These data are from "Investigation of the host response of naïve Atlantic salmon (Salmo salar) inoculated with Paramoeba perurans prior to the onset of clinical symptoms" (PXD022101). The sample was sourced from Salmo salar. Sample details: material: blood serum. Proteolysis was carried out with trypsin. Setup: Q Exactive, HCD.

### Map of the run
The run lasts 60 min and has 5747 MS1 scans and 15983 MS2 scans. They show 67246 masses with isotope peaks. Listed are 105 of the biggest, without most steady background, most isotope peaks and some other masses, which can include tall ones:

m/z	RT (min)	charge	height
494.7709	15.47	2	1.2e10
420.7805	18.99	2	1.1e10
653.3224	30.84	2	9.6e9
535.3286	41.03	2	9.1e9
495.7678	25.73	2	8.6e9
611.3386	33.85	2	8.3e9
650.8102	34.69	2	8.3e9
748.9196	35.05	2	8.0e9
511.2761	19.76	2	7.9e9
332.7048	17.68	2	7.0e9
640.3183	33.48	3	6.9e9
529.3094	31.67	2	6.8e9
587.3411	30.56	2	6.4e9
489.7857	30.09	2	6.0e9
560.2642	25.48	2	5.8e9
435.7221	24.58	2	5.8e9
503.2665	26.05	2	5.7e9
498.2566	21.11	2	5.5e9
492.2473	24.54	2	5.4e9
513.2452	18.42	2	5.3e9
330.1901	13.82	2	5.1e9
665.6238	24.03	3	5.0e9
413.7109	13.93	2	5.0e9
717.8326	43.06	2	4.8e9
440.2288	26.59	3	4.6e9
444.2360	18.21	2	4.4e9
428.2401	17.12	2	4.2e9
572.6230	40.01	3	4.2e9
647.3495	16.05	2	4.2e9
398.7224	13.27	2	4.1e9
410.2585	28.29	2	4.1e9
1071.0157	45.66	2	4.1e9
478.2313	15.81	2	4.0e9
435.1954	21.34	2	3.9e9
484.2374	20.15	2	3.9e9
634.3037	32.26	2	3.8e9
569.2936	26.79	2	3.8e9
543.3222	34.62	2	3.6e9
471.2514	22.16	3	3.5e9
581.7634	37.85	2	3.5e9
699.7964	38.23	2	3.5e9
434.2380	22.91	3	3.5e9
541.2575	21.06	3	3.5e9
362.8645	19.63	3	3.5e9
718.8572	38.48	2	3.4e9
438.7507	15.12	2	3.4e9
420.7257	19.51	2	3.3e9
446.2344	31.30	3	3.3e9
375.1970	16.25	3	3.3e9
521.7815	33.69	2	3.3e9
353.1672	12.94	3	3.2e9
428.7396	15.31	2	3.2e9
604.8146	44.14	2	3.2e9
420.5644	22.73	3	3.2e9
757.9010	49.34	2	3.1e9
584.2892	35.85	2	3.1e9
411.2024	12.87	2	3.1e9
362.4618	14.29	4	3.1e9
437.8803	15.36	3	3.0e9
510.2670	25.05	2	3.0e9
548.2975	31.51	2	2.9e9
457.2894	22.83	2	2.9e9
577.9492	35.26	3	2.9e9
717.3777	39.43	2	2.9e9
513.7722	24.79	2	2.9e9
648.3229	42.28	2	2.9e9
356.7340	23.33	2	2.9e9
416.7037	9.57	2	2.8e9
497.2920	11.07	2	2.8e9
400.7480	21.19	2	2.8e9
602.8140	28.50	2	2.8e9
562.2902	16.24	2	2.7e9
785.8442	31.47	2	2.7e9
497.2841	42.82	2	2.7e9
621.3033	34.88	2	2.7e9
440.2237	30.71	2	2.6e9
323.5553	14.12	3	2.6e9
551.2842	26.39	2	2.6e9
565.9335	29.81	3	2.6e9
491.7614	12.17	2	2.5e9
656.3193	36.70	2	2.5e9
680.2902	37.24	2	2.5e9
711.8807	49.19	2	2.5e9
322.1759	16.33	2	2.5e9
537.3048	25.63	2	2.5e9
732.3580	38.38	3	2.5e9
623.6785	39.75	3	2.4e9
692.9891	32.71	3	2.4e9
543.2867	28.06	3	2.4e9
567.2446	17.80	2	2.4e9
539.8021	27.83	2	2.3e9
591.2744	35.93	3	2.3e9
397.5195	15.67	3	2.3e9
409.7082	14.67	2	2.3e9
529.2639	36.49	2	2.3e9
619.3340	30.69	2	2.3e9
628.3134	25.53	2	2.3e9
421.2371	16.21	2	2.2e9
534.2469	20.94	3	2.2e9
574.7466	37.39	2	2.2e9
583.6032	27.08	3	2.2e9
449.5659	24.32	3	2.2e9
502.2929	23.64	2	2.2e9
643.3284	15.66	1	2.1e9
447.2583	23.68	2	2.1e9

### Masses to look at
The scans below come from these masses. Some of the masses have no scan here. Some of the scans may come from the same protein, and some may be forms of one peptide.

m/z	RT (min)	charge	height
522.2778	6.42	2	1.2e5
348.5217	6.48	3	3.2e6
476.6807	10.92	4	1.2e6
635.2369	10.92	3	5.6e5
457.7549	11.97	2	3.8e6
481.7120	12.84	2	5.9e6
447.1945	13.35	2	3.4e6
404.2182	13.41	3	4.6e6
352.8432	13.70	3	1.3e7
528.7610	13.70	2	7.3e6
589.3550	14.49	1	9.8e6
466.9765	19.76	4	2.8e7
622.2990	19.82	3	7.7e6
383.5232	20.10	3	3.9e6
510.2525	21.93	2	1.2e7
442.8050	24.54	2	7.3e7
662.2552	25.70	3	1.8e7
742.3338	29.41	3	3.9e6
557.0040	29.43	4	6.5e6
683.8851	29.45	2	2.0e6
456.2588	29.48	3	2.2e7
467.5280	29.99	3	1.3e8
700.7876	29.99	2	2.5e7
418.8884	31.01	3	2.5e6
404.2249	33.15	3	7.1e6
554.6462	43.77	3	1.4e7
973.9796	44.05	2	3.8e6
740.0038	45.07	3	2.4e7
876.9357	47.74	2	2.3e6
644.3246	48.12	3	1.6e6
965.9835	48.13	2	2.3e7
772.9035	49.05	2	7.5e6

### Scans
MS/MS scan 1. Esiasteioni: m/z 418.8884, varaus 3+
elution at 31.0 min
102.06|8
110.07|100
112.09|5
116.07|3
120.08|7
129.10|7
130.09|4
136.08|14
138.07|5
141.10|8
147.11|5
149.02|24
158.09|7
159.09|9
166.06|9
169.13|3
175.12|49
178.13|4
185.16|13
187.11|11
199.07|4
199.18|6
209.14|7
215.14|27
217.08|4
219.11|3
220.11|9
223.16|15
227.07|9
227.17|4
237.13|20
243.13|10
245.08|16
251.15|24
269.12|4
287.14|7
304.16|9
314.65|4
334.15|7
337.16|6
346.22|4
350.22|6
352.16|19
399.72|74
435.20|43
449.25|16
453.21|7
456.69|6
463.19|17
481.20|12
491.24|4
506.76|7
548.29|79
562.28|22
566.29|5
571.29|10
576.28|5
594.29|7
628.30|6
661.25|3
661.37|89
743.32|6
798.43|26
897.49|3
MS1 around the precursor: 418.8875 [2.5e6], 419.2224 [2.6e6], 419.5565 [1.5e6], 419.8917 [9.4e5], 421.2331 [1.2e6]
ID: IEDVHLLMER (confidence 0.99)
Ions assigned:
102.06 → immonium E
110.07 → immonium H
112.09 → immonium R-NH3
158.09 → y1-NH3+
175.12 → y1+
199.18 → LL-CO internal
209.14 → VH-CO internal
215.14 → a2+
217.08 → ED-CO internal
223.16 → HL-CO internal
227.07 → ED-H2O internal
227.17 → LL internal
237.13 → VH internal
243.13 → b2+
245.08 → ED internal
251.15 → HL internal
287.14 → y2-NH3+
304.16 → y2+
350.22 → VHL internal
352.16 → DVH internal
399.72 → y6++
435.20 → y3+
449.25 → y7++
481.20 → EDVH internal
506.76 → y8++
548.29 → y4+
562.28 → y9-H2O++
566.29 → a5+
571.29 → y9++
576.28 → b5-H2O+
594.29 → b5+
661.37 → y5+
798.43 → y6+
897.49 → y7+

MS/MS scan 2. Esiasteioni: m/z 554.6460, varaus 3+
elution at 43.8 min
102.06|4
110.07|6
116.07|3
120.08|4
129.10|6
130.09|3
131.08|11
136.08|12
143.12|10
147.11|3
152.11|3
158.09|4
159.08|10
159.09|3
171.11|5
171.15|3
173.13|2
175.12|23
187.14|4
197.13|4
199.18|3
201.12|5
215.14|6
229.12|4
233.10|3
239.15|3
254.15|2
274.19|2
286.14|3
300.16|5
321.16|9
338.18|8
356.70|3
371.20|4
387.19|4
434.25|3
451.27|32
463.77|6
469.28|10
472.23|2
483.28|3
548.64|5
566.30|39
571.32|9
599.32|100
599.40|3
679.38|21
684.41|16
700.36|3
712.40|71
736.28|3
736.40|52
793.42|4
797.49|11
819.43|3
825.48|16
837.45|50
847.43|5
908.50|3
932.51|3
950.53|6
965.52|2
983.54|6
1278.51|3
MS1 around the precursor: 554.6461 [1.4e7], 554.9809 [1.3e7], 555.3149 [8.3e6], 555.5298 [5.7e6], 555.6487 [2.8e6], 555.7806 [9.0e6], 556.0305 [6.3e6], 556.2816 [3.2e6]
ID: VRDVEILTGLDLYR (confidence 0.99)
Ions assigned:
102.06 → immonium E
131.08 → TG-CO internal
136.08 → immonium Y
143.12 → GL-CO internal
158.09 → y1-NH3+
159.08 → TG internal
171.11 → GL internal
175.12 → y1+
187.14 → LT-CO internal
197.13 → LT-H2O internal
201.12 → VE-CO internal
215.14 → LT internal
229.12 → VE internal
239.15 → b2-NH3+
286.14 → GLD internal
300.16 → b5++
321.16 → y2-NH3+
338.18 → y2+
356.70 → b6++
371.20 → b3+
387.19 → TGLD internal
434.25 → y3-NH3+
451.27 → y3+
463.77 → b8++
483.28 → b9-H2O++
548.64 → precursor-H2O+++
566.30 → y4+
571.32 → a5+
599.32 → b5+
679.38 → y5+
684.41 → a6+
712.40 → b6+
736.40 → y6+
797.49 → a7+
819.43 → y7-H2O+
825.48 → b7+
837.45 → y7+
932.51 → y8-H2O+
950.53 → y8+
983.54 → b9+

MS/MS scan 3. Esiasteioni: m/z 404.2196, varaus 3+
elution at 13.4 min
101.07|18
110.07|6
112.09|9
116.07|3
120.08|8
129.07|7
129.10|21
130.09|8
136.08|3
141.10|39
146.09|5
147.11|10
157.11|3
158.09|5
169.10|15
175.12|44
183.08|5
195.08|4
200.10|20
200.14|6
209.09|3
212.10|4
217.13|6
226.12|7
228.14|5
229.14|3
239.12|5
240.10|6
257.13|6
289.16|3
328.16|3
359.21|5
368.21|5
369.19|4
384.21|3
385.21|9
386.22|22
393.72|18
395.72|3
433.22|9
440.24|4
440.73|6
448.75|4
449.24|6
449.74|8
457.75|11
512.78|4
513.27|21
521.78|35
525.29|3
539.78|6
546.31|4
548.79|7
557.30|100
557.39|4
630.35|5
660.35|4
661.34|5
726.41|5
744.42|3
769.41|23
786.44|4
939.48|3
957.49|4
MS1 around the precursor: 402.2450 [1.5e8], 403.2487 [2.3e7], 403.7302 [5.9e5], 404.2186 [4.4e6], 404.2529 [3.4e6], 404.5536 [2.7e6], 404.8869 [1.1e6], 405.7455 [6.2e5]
ID: PAQQPFRPNR (confidence 0.99)
Ions assigned:
101.07 → immonium Q
112.09 → immonium R-NH3
120.08 → immonium F
141.10 → a2+
157.11 → y1-H2O+
158.09 → y1-NH3+
169.10 → b2+
175.12 → y1+
200.10 → AQ internal
212.10 → PN internal
226.12 → QP internal
257.13 → QQ internal
289.16 → y2+
328.16 → AQQ internal
369.19 → y3-NH3+
385.21 → y6-NH3++
386.22 → y3+
393.72 → y6++
449.24 → y7-NH3++
457.75 → y7++
513.27 → y8-NH3++
521.78 → y8++
525.29 → y4-NH3+
548.79 → y9-NH3++
557.30 → y9++
769.41 → y6-NH3+
786.44 → y6+

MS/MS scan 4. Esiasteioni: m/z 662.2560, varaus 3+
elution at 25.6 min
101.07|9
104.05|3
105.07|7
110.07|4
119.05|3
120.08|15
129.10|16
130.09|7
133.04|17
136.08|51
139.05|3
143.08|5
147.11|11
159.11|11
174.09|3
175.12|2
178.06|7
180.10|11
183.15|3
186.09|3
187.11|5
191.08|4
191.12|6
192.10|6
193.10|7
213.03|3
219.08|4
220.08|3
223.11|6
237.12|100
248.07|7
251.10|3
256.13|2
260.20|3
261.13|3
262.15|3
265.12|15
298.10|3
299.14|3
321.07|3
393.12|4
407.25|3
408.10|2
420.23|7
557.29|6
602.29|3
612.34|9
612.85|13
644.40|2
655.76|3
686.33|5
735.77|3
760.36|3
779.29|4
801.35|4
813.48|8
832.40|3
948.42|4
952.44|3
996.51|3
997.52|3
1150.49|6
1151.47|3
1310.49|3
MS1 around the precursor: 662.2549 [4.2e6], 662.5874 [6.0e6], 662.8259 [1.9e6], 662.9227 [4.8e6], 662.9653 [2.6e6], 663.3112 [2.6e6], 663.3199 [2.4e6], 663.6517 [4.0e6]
ID: TYYSC(+57.02)C(+57.02)SDFDEHC(+57.02)LK (confidence 0.99)
Ions assigned:
110.07 → immonium H
120.08 → immonium F
129.10 → y1-H2O+
130.09 → y1-NH3+
133.04 → immonium C(cam)
136.08 → immonium Y
147.11 → y1+
220.08 → SC(+57.02)-CO internal
223.11 → YS-CO internal
237.12 → a2+
248.07 → SC(+57.02) internal
251.10 → YS internal
260.20 → y2+
265.12 → b2+
298.10 → HC(+57.02) internal
321.07 → C(+57.02)C(+57.02) internal
408.10 → SC(+57.02)C(+57.02) internal
420.23 → y3+
557.29 → y4+
655.76 → y10++
686.33 → y5+
735.77 → y11++
779.29 → y12++
801.35 → y6+
948.42 → y7+
1150.49 → y9+

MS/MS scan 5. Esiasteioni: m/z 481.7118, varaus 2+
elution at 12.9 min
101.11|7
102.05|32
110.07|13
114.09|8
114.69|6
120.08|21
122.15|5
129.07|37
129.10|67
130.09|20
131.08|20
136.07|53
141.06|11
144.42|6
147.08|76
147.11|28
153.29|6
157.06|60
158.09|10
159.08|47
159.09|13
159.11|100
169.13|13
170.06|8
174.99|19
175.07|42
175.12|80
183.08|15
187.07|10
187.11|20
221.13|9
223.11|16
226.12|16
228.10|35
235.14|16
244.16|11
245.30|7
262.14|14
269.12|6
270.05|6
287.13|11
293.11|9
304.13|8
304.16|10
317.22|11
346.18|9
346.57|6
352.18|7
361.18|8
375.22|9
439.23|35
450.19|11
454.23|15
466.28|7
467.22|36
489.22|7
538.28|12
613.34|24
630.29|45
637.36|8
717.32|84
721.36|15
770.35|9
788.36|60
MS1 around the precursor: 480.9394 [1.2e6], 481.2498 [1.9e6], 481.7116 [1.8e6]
ID: SSASYYER (confidence 0.99)
Ions assigned:
102.05 → immonium E
131.08 → SA-CO internal
136.07 → immonium Y
141.06 → SA-H2O internal
147.08 → a2+
157.06 → b2-H2O+
158.09 → y1-NH3+
159.08 → SA internal
175.07 → b2+
175.12 → y1+
228.10 → b3-H2O+
287.13 → y2-NH3+
293.11 → YE internal
304.16 → y2+
450.19 → y3-NH3+
467.22 → y3+
630.29 → y4+
717.32 → y5+
770.35 → y6-H2O+
788.36 → y6+

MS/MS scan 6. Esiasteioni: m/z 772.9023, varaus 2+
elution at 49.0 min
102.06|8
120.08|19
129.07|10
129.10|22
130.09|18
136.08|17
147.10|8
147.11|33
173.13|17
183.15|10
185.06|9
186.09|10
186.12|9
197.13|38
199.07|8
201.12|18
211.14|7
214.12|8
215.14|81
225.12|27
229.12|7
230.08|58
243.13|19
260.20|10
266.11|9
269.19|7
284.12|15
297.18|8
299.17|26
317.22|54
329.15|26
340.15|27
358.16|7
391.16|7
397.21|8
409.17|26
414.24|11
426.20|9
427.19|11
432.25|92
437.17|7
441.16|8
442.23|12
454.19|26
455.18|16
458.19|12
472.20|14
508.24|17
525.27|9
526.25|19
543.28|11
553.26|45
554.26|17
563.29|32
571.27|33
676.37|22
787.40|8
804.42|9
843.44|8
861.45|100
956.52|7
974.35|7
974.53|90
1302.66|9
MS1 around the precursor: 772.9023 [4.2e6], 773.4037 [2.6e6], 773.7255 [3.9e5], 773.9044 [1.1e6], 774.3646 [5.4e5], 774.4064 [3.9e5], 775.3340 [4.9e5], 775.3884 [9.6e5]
ID: EIDNVIGQLMN(+0.98)GLK (confidence 0.99)
Ions assigned:
102.06 → a1+
129.10 → y1-H2O+
130.09 → y1-NH3+
147.11 → y1+
186.09 → GQ internal
186.12 → NV-CO internal
201.12 → ID-CO internal
214.12 → NV internal
215.14 → a2+
225.12 → b2-H2O+
229.12 → ID internal
230.08 → DN internal
243.13 → b2+
260.20 → y2+
299.17 → IGQ internal
317.22 → y3+
329.15 → DNV internal
340.15 → b3-H2O+
358.16 → b3+
414.24 → y4-H2O+
432.25 → y4+
442.23 → IDNV internal
454.19 → b4-H2O+
455.18 → b4-NH3+
472.20 → b4+
543.28 → a5+
553.26 → b5-H2O+
563.29 → y5+
571.27 → b5+
676.37 → y6+
787.40 → y7-NH3+
804.42 → y7+
861.45 → y8+
974.53 → y9+
1302.66 → y12+

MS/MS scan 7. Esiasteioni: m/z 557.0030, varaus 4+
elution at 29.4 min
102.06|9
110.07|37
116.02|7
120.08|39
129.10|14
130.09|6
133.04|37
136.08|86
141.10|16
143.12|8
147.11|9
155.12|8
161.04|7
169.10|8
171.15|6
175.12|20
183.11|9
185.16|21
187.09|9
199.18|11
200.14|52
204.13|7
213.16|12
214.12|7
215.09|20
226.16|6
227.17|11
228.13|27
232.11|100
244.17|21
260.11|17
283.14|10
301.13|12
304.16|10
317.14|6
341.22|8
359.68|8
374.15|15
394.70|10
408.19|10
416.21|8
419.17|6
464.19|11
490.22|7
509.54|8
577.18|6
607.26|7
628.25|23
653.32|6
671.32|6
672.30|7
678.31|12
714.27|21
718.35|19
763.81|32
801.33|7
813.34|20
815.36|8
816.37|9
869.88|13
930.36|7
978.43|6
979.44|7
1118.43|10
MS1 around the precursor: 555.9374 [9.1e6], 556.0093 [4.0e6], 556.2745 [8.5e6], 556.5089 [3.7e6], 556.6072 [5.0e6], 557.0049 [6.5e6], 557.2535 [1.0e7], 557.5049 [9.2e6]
ID: C(+57.02)VNIIVVGDHGMEEAHC(+57.02)ER (confidence 0.99)
Ions assigned:
102.06 → immonium E
110.07 → immonium H
133.04 → a1+
175.12 → y1+
185.16 → IV-CO internal
199.18 → II-CO internal
200.14 → NI-CO internal
213.16 → IV internal
214.12 → VN internal
227.17 → II internal
228.13 → NI internal
232.11 → a2+
260.11 → b2+
301.13 → y4++
304.16 → y2+
341.22 → NII internal
374.15 → b3+
419.17 → y10+++
464.19 → y3+
509.54 → y13+++
628.25 → y10++
714.27 → y12++
763.81 → y13++
801.33 → y6+
813.34 → y14++
869.88 → y15++
930.36 → y7+
1118.43 → y9+

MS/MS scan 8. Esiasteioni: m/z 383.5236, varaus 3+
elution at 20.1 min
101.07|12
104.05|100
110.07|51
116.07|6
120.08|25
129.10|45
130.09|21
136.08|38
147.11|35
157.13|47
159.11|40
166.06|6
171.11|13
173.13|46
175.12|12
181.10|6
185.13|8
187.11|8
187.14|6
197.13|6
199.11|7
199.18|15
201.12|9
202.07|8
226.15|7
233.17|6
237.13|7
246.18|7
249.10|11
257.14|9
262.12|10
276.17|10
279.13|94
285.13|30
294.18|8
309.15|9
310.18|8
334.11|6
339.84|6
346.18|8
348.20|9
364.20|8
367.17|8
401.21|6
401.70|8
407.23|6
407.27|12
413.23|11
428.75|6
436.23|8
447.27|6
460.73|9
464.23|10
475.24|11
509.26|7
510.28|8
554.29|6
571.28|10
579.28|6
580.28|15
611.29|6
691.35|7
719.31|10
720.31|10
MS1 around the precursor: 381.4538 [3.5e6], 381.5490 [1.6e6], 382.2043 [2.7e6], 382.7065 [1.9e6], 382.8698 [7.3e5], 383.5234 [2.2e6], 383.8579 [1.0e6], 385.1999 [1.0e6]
ID: MPTQHFKPY (confidence 0.99)
Ions assigned:
101.07 → immonium Q
104.05 → immonium M
110.07 → immonium H
120.08 → immonium F
136.08 → immonium Y
279.13 → y2+
339.84 → y8+++
346.18 → y5++
367.17 → TQH internal
401.70 → y6-NH3++
407.23 → y3+
460.73 → y7++
475.24 → b8-H2O++
509.26 → y8++
554.29 → y4+
611.29 → PTQHF internal
691.35 → y5+

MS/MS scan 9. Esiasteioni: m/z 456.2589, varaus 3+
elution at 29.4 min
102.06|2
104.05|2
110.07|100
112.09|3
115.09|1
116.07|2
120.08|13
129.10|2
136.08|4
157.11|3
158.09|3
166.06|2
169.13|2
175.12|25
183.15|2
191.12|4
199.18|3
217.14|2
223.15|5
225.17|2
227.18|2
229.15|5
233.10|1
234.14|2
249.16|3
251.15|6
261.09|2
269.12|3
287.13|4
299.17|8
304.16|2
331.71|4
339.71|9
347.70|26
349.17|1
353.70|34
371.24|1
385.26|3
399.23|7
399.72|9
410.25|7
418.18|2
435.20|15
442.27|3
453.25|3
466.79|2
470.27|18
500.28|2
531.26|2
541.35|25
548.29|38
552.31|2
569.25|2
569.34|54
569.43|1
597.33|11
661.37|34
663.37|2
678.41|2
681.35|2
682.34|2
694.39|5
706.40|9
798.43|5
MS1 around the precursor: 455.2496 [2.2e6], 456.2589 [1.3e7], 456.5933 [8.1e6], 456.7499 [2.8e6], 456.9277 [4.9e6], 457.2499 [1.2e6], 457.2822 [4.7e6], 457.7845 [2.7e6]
ID: RIEAVHLLMER (confidence 0.99)
Ions assigned:
102.06 → immonium E
104.05 → immonium M
110.07 → immonium H
112.09 → immonium R-NH3
157.11 → y1-H2O+
158.09 → y1-NH3+
175.12 → y1+
191.12 → b3-H2O++
199.18 → LL-CO internal
223.15 → HL-CO internal
227.18 → LL internal
233.10 → ME-CO internal
251.15 → HL internal
261.09 → ME internal
287.13 → y2-NH3+
304.16 → y2+
353.70 → b6++
371.24 → a3+
399.23 → b3+
399.72 → y6++
410.25 → b7++
418.18 → y3-NH3+
435.20 → y3+
442.27 → a4+
453.25 → b4-NH3+
466.79 → b8++
470.27 → b4+
531.26 → y4-NH3+
541.35 → a5+
548.29 → y4+
552.31 → b5-NH3+
569.34 → b5+
661.37 → y5+
678.41 → a6+
706.40 → b6+
798.43 → y6+

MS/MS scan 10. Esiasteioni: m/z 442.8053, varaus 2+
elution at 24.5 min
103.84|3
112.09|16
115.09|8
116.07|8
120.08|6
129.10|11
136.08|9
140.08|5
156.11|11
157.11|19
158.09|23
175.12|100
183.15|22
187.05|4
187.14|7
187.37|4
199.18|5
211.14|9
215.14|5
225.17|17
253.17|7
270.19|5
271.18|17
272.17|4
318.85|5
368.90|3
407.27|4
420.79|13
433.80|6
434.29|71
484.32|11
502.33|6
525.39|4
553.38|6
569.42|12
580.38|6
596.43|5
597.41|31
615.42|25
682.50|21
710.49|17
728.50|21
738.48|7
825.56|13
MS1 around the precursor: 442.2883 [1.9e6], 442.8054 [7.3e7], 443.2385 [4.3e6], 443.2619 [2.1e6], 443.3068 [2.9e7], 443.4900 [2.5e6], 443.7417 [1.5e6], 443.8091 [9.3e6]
ID: RILTILR (confidence 0.99)
Ions assigned:
112.09 → immonium R-NH3
157.11 → y1-H2O+
158.09 → y1-NH3+
175.12 → y1+
187.14 → LT-CO internal
215.14 → LT internal
253.17 → b2-NH3+
270.19 → b2+
271.18 → y2-NH3+
433.80 → precursor-H2O++
434.29 → precursor-NH3++
484.32 → b4+
502.33 → y4+
569.42 → a5+
580.38 → b5-NH3+
597.41 → b5+
615.42 → y5+
682.50 → a6+
710.49 → b6+
728.50 → y6+

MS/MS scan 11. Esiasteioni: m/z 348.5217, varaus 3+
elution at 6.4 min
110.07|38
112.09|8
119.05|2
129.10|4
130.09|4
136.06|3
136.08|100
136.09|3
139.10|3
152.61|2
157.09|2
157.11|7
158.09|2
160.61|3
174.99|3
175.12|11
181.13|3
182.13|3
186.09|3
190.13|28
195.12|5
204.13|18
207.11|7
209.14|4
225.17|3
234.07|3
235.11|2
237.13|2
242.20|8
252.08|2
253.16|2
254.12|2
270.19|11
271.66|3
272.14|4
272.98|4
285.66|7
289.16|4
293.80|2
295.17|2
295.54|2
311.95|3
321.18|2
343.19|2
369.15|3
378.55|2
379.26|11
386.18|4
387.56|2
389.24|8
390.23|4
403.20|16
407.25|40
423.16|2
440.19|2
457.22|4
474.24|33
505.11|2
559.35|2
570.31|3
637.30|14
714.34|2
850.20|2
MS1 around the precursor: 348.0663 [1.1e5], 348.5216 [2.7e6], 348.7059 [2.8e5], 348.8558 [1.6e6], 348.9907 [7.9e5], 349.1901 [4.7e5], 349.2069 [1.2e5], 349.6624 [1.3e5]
ID: RLHYANNR (confidence 0.99)
Ions assigned:
110.07 → immonium H
112.09 → immonium R-NH3
136.08 → immonium Y
157.11 → y1-H2O+
158.09 → y1-NH3+
175.12 → y1+
186.09 → AN internal
195.12 → b3-H2O++
204.13 → b3++
207.11 → YA-CO internal
235.11 → YA internal
242.20 → a2+
253.16 → b2-NH3+
270.19 → b2+
272.14 → y2-NH3+
285.66 → b4++
289.16 → y2+
321.18 → b5++
379.26 → a3+
386.18 → y3-NH3+
389.24 → b3-H2O+
390.23 → b3-NH3+
403.20 → y3+
407.25 → b3+
457.22 → y4-NH3+
474.24 → y4+
570.31 → b4+
637.30 → y5+

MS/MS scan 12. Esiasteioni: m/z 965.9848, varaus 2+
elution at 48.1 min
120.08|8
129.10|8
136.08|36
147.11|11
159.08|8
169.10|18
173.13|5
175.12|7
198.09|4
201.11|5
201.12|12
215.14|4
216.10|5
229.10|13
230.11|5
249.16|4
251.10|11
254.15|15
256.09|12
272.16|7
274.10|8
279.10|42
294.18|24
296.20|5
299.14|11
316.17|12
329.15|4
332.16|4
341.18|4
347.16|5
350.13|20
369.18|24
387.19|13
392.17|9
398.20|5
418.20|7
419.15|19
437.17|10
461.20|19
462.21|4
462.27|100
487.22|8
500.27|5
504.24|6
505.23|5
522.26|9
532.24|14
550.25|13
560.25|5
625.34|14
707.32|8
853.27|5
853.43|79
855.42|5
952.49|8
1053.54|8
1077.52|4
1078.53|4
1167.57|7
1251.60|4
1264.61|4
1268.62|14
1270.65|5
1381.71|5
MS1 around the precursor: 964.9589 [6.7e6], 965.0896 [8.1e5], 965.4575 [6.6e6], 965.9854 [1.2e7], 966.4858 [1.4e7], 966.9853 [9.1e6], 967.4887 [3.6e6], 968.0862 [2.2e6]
ID: YDASLITNTVPMYPAFK (confidence 0.99)
Ions assigned:
120.08 → immonium F
129.10 → y1-H2O+
136.08 → immonium Y
147.11 → y1+
159.08 → AS internal
169.10 → PA internal
173.13 → SL-CO internal
198.09 → TN-H2O internal
201.11 → PM-CO internal
201.12 → SL internal
215.14 → IT internal
216.10 → TN internal
229.10 → PM internal
251.10 → a2+
254.15 → ASL-H2O internal
256.09 → DAS-H2O internal
272.16 → ASL internal
274.10 → DAS internal
279.10 → b2+
294.18 → y2+
316.17 → PAF internal
332.16 → YPA internal
350.13 → b3+
387.19 → DASL internal
419.15 → b4-H2O+
437.17 → b4+
462.27 → y4+
522.26 → a5+
532.24 → b5-H2O+
550.25 → b5+
560.25 → PMYPA internal
625.34 → y5+
707.32 → PMYPAF internal
853.43 → y7+
952.49 → y8+
1053.54 → y9+
1078.53 → b10+
1167.57 → y10+
1251.60 → y11-NH3+
1268.62 → y11+
1381.71 → y12+

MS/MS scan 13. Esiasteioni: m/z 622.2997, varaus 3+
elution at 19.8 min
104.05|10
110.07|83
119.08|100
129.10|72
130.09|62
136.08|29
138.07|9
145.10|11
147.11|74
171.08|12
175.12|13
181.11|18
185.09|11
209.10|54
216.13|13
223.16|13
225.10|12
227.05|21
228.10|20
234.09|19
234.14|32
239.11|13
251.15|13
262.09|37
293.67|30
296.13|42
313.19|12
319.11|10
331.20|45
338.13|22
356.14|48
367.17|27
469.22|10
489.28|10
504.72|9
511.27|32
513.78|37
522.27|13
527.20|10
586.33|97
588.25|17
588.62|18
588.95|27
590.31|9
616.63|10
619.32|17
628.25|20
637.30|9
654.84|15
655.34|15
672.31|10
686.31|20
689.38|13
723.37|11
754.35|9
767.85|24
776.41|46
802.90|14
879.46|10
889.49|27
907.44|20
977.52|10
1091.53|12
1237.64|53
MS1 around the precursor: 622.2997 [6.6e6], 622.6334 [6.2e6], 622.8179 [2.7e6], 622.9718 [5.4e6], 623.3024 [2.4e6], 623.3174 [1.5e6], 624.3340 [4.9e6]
ID: TC(+57.02)GTHAPYMRPVYPSK (confidence 0.99)
Ions assigned:
104.05 → immonium M
110.07 → immonium H
129.10 → y1-H2O+
130.09 → y1-NH3+
136.08 → immonium Y
147.11 → y1+
216.13 → y2-H2O+
234.09 → a2+
234.14 → y2+
262.09 → b2+
296.13 → GTH internal
313.19 → y3-H2O+
319.11 → b3+
331.20 → y3+
367.17 → GTHA internal
588.25 → b10++
588.62 → y15+++
588.95 → y15+++ 13C
616.63 → precursor-NH3+++
619.32 → y10++
628.25 → b6+
654.84 → y11++
655.34 → y11++ 13C
686.31 → b12++
723.37 → y12++
767.85 → b13++
977.52 → y8+
1237.64 → y10+

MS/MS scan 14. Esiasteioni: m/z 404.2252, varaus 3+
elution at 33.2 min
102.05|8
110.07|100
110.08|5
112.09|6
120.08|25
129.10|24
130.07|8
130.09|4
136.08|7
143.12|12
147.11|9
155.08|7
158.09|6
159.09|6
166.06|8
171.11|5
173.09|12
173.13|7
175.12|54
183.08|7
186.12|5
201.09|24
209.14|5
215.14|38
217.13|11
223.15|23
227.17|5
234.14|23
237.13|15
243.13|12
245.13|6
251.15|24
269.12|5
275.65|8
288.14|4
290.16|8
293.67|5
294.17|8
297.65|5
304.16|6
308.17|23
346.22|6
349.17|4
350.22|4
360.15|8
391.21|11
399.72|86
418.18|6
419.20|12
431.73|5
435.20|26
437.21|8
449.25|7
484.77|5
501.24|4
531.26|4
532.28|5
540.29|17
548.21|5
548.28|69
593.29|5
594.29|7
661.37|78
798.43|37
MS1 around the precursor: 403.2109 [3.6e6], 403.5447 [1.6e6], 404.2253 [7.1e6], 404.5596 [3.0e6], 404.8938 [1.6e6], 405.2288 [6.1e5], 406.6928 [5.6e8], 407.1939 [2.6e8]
Against scan 9, the neutral mass is about 156.10 Da lighter. Recurring here: scan 9's y1+, y2+, y3+, y4+, y5+, y6+ and y6++. Shifted by that mass, divided by the ion's charge: that scan's b3+ to 243.13 (b2+ here), b6++ to 275.65 (b5++ here).
ID: IEAVHLLMER (confidence 0.99)
Ions assigned:
102.05 → immonium E
110.07 → immonium H
112.09 → immonium R-NH3
143.12 → AV-CO internal
158.09 → y1-NH3+
171.11 → AV internal
173.09 → EA-CO internal
175.12 → y1+
183.08 → EA-H2O internal
201.09 → EA internal
209.14 → VH-CO internal
215.14 → a2+
223.15 → HL-CO internal
227.17 → LL internal
237.13 → VH internal
243.13 → b2+
245.13 → LM internal
251.15 → HL internal
275.65 → b5++
304.16 → y2+
308.17 → AVH internal
350.22 → VHL internal
391.21 → y6-NH3++
399.72 → y6++
418.18 → y3-NH3+
435.20 → y3+
437.21 → EAVH internal
449.25 → y7++
484.77 → y8++
531.26 → y4-NH3+
540.29 → y9-H2O++
548.28 → y4+
661.37 → y5+
798.43 → y6+

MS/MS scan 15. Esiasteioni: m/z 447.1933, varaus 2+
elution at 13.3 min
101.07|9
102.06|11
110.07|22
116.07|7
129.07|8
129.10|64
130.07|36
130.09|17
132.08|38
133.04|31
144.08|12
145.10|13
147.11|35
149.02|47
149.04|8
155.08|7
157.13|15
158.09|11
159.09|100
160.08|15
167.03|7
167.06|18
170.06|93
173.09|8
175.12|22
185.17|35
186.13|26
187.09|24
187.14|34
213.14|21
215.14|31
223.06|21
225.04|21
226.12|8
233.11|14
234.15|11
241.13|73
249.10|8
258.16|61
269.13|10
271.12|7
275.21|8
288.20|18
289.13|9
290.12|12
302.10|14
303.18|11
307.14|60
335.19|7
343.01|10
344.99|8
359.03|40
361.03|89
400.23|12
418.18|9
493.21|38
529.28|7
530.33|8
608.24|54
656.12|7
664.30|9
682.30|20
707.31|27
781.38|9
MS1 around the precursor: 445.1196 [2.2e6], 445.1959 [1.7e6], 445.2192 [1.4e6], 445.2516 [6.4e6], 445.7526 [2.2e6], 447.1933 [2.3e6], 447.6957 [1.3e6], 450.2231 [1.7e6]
ID: WVDGEC(+57.02)K (confidence 0.99)
Ions assigned:
102.06 → immonium E
129.10 → y1-H2O+
130.09 → y1-NH3+
133.04 → immonium C(cam)
147.11 → y1+
159.09 → immonium W
258.16 → a2+
289.13 → y2-H2O+
290.12 → y2-NH3+
302.10 → DGE internal
307.14 → y2+
418.18 → y3-H2O+
493.21 → y4+
608.24 → y5+
707.31 → y6+

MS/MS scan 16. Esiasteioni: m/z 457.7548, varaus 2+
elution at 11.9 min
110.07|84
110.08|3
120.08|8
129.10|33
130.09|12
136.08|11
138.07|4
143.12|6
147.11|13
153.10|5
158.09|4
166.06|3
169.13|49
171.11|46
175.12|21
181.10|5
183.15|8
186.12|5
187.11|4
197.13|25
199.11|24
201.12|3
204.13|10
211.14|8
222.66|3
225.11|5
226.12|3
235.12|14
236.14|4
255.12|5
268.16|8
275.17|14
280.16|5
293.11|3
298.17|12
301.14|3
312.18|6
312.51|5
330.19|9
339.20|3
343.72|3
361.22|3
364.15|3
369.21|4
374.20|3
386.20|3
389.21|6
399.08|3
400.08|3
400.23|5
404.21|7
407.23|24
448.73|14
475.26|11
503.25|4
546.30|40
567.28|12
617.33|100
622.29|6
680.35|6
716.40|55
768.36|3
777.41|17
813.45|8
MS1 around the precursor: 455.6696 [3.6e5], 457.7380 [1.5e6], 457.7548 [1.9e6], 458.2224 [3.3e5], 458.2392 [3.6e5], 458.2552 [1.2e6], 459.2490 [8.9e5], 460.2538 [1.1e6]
ID: TPVAANSVR (confidence 0.99)
Ions assigned:
158.09 → y1-NH3+
169.13 → PV-CO internal
171.11 → a2+
175.12 → y1+
181.10 → b2-H2O+
187.11 → SV internal
197.13 → PV internal
199.11 → b2+
268.16 → PVA internal
280.16 → b3-H2O+
298.17 → b3+
339.20 → PVAA internal
361.22 → y3+
369.21 → b4+
407.23 → y8++
475.26 → y4+
546.30 → y5+
617.33 → y6+
716.40 → y7+
813.45 → y8+
Likely interfering peptide: HPLYEAGK, charge 2, m/z 457.74; its peaks: y1+ 147.11, y2+ 204.13, b2+ 235.12, y3+ 275.17, y4+ 404.21, y5+ 567.28, y6+ 680.35, y7+ 777.41

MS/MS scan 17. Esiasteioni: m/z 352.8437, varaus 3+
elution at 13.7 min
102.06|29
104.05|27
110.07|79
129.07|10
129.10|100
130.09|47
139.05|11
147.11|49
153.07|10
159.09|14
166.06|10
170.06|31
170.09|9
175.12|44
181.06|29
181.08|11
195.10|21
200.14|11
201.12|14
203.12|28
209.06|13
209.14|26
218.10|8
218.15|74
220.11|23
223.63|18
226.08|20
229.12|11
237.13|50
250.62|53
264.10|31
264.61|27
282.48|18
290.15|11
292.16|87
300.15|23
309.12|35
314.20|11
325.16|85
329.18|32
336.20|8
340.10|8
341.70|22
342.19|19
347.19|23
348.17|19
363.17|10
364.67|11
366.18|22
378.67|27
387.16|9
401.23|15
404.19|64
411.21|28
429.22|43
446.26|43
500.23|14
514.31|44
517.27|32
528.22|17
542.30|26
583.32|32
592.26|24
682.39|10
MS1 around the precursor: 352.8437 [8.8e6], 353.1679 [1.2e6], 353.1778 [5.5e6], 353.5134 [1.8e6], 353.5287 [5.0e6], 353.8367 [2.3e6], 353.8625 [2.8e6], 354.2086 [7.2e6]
ID: ENMVHVEAK (confidence 0.99)
Ions assigned:
102.06 → a1+
104.05 → immonium M
110.07 → immonium H
129.10 → y1-H2O+
130.09 → y1-NH3+
147.11 → y1+
200.14 → y2-H2O+
201.12 → y2-NH3+
218.15 → y2+
223.63 → y4++
226.08 → b2-H2O+
292.16 → y5++
329.18 → y3-H2O+
336.20 → VHV internal
341.70 → y6++
347.19 → y3+
348.17 → HVE-H2O internal
366.18 → HVE internal
446.26 → y4+
583.32 → y5+
682.39 → y6+
Likely interfering peptide: RGGASLINDR, charge 3, m/z 353.53; its peaks: y1+ 175.12, y2+ 290.15, y3+ 404.19, b5+ 429.22, y4+ 517.27, b6+ 542.30

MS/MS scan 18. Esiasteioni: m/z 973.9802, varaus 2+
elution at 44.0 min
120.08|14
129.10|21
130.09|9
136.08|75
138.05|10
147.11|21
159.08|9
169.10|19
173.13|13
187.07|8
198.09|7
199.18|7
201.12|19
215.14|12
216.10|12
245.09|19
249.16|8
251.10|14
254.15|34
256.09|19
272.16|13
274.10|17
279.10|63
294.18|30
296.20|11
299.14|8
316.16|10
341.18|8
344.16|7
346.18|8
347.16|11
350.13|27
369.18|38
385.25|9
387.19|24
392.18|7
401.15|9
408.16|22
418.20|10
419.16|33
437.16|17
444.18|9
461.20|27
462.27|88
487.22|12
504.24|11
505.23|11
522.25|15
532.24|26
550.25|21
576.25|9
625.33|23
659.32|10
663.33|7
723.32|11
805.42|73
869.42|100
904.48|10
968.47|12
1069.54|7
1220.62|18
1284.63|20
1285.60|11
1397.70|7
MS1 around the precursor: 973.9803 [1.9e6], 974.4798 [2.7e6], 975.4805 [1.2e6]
Against scan 12, the neutral mass is about 15.99 Da heavier. Shared peaks include that scan's b2+, b3+, b4+, b5+, y1+, y2+, y4+ and y5+. Shifted by that mass: scan 12's y7+ to 869.42, y9+ to 1069.54, y11+ to 1284.63, y12+ to 1397.70.
ID: YDASLITNTVPM(+15.99)YPAFK (confidence 0.99)
Ions assigned:
120.08 → immonium F
129.10 → y1-H2O+
130.09 → y1-NH3+
136.08 → immonium Y
147.11 → y1+
159.08 → AS internal
169.10 → PA internal
173.13 → SL-CO internal
187.07 → DA internal
198.09 → TN-H2O internal
201.12 → SL internal
215.14 → IT internal
216.10 → TN internal
245.09 → PM(+15.99) internal
251.10 → a2+
254.15 → ASL-H2O internal
256.09 → DAS-H2O internal
272.16 → ASL internal
274.10 → DAS internal
279.10 → b2+
294.18 → y2+
316.16 → PAF internal
350.13 → b3+
385.25 → ASLI internal
387.19 → DASL internal
408.16 → PM(+15.99)Y internal
419.16 → b4-H2O+
437.16 → b4+
462.27 → y4+
522.25 → a5+
532.24 → b5-H2O+
550.25 → b5+
576.25 → PM(+15.99)YPA internal
625.33 → y5+
723.32 → PM(+15.99)YPAF internal
805.42 → y7-CH4SO+
869.42 → y7+
1069.54 → y9+
1220.62 → y11-CH4SO+
1284.63 → y11+
1397.70 → y12+

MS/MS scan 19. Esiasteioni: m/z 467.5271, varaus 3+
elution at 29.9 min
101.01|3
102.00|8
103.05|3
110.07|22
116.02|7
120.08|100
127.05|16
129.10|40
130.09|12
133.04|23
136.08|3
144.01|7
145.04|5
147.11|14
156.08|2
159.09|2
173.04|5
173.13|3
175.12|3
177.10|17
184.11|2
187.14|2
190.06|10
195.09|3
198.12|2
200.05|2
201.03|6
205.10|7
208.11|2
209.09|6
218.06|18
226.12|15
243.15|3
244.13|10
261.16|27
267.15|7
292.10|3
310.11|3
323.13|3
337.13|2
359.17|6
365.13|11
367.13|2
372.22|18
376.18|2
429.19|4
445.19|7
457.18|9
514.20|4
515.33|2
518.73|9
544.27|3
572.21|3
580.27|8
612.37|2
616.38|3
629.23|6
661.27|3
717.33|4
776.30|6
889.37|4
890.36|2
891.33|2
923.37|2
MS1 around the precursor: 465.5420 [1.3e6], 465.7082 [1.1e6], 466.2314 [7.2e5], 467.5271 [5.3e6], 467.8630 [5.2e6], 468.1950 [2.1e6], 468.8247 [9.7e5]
ID: C(+57.02)GFFGDHGFDNK (confidence 0.99)
Ions assigned:
110.07 → immonium H
120.08 → immonium F
129.10 → y1-H2O+
130.09 → y1-NH3+
133.04 → a1+
147.11 → y1+
177.10 → GF-CO internal
190.06 → a2+
195.09 → HG internal
200.05 → b2-H2O+
205.10 → GF internal
218.06 → b2+
243.15 → y2-H2O+
244.13 → y2-NH3+
261.16 → y2+
310.11 → GDH internal
337.13 → a3+
359.17 → y6++
365.13 → b3+
367.13 → GDHG internal
376.18 → y3+
445.19 → y8++
457.18 → FGDH internal
518.73 → y9++
580.27 → y5+
717.33 → y6+
889.37 → y8+

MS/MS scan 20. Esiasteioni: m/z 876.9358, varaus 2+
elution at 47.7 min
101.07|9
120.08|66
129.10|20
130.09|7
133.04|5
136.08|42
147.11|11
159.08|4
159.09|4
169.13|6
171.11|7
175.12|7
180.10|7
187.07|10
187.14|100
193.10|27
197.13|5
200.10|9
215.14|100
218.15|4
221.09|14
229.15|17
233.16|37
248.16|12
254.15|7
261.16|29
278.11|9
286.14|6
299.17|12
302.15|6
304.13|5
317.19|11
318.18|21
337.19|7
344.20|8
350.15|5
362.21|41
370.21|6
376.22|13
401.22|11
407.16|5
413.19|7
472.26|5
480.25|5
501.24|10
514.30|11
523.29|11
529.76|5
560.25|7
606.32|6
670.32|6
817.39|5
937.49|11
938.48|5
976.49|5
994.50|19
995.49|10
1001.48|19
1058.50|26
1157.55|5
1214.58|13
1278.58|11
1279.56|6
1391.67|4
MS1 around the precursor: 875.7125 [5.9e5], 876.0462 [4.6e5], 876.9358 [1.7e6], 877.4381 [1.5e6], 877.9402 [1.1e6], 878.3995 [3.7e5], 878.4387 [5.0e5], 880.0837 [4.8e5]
ID: TIFLGYGPSFM(+15.99)FQTK (confidence 0.99)
Ions assigned:
101.07 → immonium Q
120.08 → immonium F
129.10 → y1-H2O+
130.09 → y1-NH3+
136.08 → immonium Y
147.11 → y1+
171.11 → LG internal
187.14 → a2+
193.10 → GY-CO internal
197.13 → b2-H2O+
215.14 → b2+
221.09 → GY internal
233.16 → IF-CO internal
248.16 → y2+
261.16 → IF internal
278.11 → GYG internal
318.18 → FLG internal
344.20 → b3-H2O+
362.21 → b3+
376.22 → y3+
501.24 → y8++
514.30 → b5-H2O+
523.29 → y4+
529.76 → y9++
670.32 → y5+
817.39 → y6+
994.50 → y9-CH4SO+
1001.48 → y8+
1058.50 → y9+
1214.58 → y11-CH4SO+
1278.58 → y11+
1391.67 → y12+

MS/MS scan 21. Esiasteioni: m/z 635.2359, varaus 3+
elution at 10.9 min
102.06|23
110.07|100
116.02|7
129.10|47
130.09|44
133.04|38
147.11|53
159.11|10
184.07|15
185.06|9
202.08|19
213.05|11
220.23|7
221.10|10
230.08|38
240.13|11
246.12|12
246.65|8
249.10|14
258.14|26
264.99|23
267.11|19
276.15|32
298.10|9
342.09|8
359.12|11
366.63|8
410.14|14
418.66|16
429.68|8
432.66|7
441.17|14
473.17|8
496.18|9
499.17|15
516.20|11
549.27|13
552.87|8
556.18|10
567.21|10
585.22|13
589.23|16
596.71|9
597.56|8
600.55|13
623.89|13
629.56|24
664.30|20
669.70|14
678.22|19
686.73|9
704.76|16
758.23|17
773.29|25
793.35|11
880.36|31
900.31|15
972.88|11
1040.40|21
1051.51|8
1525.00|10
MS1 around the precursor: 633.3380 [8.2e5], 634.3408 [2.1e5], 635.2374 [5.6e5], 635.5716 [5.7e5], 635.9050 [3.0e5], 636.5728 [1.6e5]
ID: NDEHAC(+57.02)HC(+57.02)SEDC(+57.02)LEK (confidence 0.99)
Ions assigned:
102.06 → immonium E
110.07 → immonium H
129.10 → y1-H2O+
130.09 → y1-NH3+
133.04 → immonium C(cam)
147.11 → y1+
202.08 → a2+
213.05 → b2-NH3+
230.08 → b2+
249.10 → EH-H2O internal
258.14 → y2-H2O+
267.11 → EH internal
276.15 → y2+
298.10 → C(+57.02)H internal
342.09 → b3-NH3+
359.12 → b3+
432.66 → b7++
496.18 → b4+
549.27 → y4+
556.18 → b9++
567.21 → b5+
589.23 → y9++
629.56 → precursor-NH3+++
664.30 → y5+
669.70 → b11-NH3++
678.22 → b11++
704.76 → y11++
758.23 → b12++
773.29 → y12++
793.35 → y6+
880.36 → y7+
1040.40 → y8+

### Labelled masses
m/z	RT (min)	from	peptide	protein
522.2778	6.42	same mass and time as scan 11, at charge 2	RLHYANNR	Ectonucleotide pyrophosphatase/phosphodiesterase family member 2 isoform X1 (A0A1S3M2P8)
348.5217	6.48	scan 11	RLHYANNR	Ectonucleotide pyrophosphatase/phosphodiesterase family member 2 isoform X1 (A0A1S3M2P8)
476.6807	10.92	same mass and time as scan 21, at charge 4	NDEHAC(+57.02)HC(+57.02)SEDC(+57.02)LEK	Ectonucleotide pyrophosphatase/phosphodiesterase family member 2 isoform X1 (A0A1S3M2P8)
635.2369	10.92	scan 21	NDEHAC(+57.02)HC(+57.02)SEDC(+57.02)LEK	Ectonucleotide pyrophosphatase/phosphodiesterase family member 2 isoform X1 (A0A1S3M2P8)
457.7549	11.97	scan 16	TPVAANSVR	Zona pellucida sperm-binding protein 3 (A0A1S3KPB9)
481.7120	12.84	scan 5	SSASYYER	Carboxypeptidase B2 (A0A1S3MQX7)
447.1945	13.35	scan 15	WVDGEC(+57.02)K	Ectonucleotide pyrophosphatase/phosphodiesterase family member 2 isoform X1 (A0A1S3M2P8)
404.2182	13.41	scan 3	PAQQPFRPNR	Zona pellucida sperm-binding protein 3 (A0A1S3KPB9)
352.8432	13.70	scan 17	ENMVHVEAK	Zona pellucida sperm-binding protein 3 (A0A1S3KPB9)
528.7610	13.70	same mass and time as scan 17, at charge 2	ENMVHVEAK	Zona pellucida sperm-binding protein 3 (A0A1S3KPB9)
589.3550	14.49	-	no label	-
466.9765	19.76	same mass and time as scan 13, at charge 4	TC(+57.02)GTHAPYMRPVYPSK	Ectonucleotide pyrophosphatase/phosphodiesterase family member 2 isoform X1 (A0A1S3M2P8)
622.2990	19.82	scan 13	TC(+57.02)GTHAPYMRPVYPSK	Ectonucleotide pyrophosphatase/phosphodiesterase family member 2 isoform X1 (A0A1S3M2P8)
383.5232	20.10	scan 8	MPTQHFKPY	Ectonucleotide pyrophosphatase/phosphodiesterase family member 2 isoform X1 (A0A1S3M2P8)
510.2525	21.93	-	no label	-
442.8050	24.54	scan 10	RILTILR	Ectonucleotide pyrophosphatase/phosphodiesterase family member 2 isoform X1 (A0A1S3M2P8)
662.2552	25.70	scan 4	TYYSC(+57.02)C(+57.02)SDFDEHC(+57.02)LK	Ectonucleotide pyrophosphatase/phosphodiesterase family member 2 isoform X1 (A0A1S3M2P8)
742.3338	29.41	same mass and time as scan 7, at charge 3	C(+57.02)VNIIVVGDHGMEEAHC(+57.02)ER	a variant or close relative of Ectonucleotide pyrophosphatase/phosphodiesterase family member 2 isoform X1 (A0A1S3M2P8)
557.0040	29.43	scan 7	C(+57.02)VNIIVVGDHGMEEAHC(+57.02)ER	a variant or close relative of Ectonucleotide pyrophosphatase/phosphodiesterase family member 2 isoform X1 (A0A1S3M2P8)
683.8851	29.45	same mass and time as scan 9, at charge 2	RIEAVHLLMER	Ectonucleotide pyrophosphatase/phosphodiesterase family member 2 isoform X1 (A0A1S3M2P8)
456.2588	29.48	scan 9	RIEAVHLLMER	Ectonucleotide pyrophosphatase/phosphodiesterase family member 2 isoform X1 (A0A1S3M2P8)
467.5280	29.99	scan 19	C(+57.02)GFFGDHGFDNK	Ectonucleotide pyrophosphatase/phosphodiesterase family member 2 isoform X1 (A0A1S3M2P8)
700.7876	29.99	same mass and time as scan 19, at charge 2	C(+57.02)GFFGDHGFDNK	Ectonucleotide pyrophosphatase/phosphodiesterase family member 2 isoform X1 (A0A1S3M2P8)
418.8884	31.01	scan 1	IEDVHLLMER	a variant or close relative of Ectonucleotide pyrophosphatase/phosphodiesterase family member 2 isoform X1 (A0A1S3M2P8)
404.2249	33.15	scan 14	IEAVHLLMER	Ectonucleotide pyrophosphatase/phosphodiesterase family member 2 isoform X1 (A0A1S3M2P8)
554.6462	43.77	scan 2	VRDVEILTGLDLYR	Ectonucleotide pyrophosphatase/phosphodiesterase family member 2 isoform X1 (A0A1S3M2P8)
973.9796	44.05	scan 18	YDASLITNTVPM(+15.99)YPAFK	Ectonucleotide pyrophosphatase/phosphodiesterase family member 2 isoform X1 (A0A1S3M2P8)
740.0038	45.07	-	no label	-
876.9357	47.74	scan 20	TIFLGYGPSFM(+15.99)FQTK	Ectonucleotide pyrophosphatase/phosphodiesterase family member 2 isoform X1 (A0A1S3M2P8)
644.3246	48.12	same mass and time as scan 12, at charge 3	YDASLITNTVPMYPAFK	Ectonucleotide pyrophosphatase/phosphodiesterase family member 2 isoform X1 (A0A1S3M2P8)
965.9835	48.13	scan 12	YDASLITNTVPMYPAFK	Ectonucleotide pyrophosphatase/phosphodiesterase family member 2 isoform X1 (A0A1S3M2P8)
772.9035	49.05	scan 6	EIDNVIGQLMN(+0.98)GLK	Ectonucleotide pyrophosphatase/phosphodiesterase family member 2 isoform X1 (A0A1S3M2P8)

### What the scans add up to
- Scans 1, 2, 4, 6, 7, 8, 9, 10, 11, 12, 13, 14, 15, 18, 19, 20 and 21: 16 peptides of Ectonucleotide pyrophosphatase/phosphodiesterase family member 2 isoform X1 (LOC100380685, A0A1S3M2P8) or of its close relatives.
- Scans 3, 16 and 17: 3 peptides of Zona pellucida sperm-binding protein 3 (LOC100380781, A0A1S3KPB9). These scans cover residues 31-40, 94-102 and 107-115 of its 437 residues.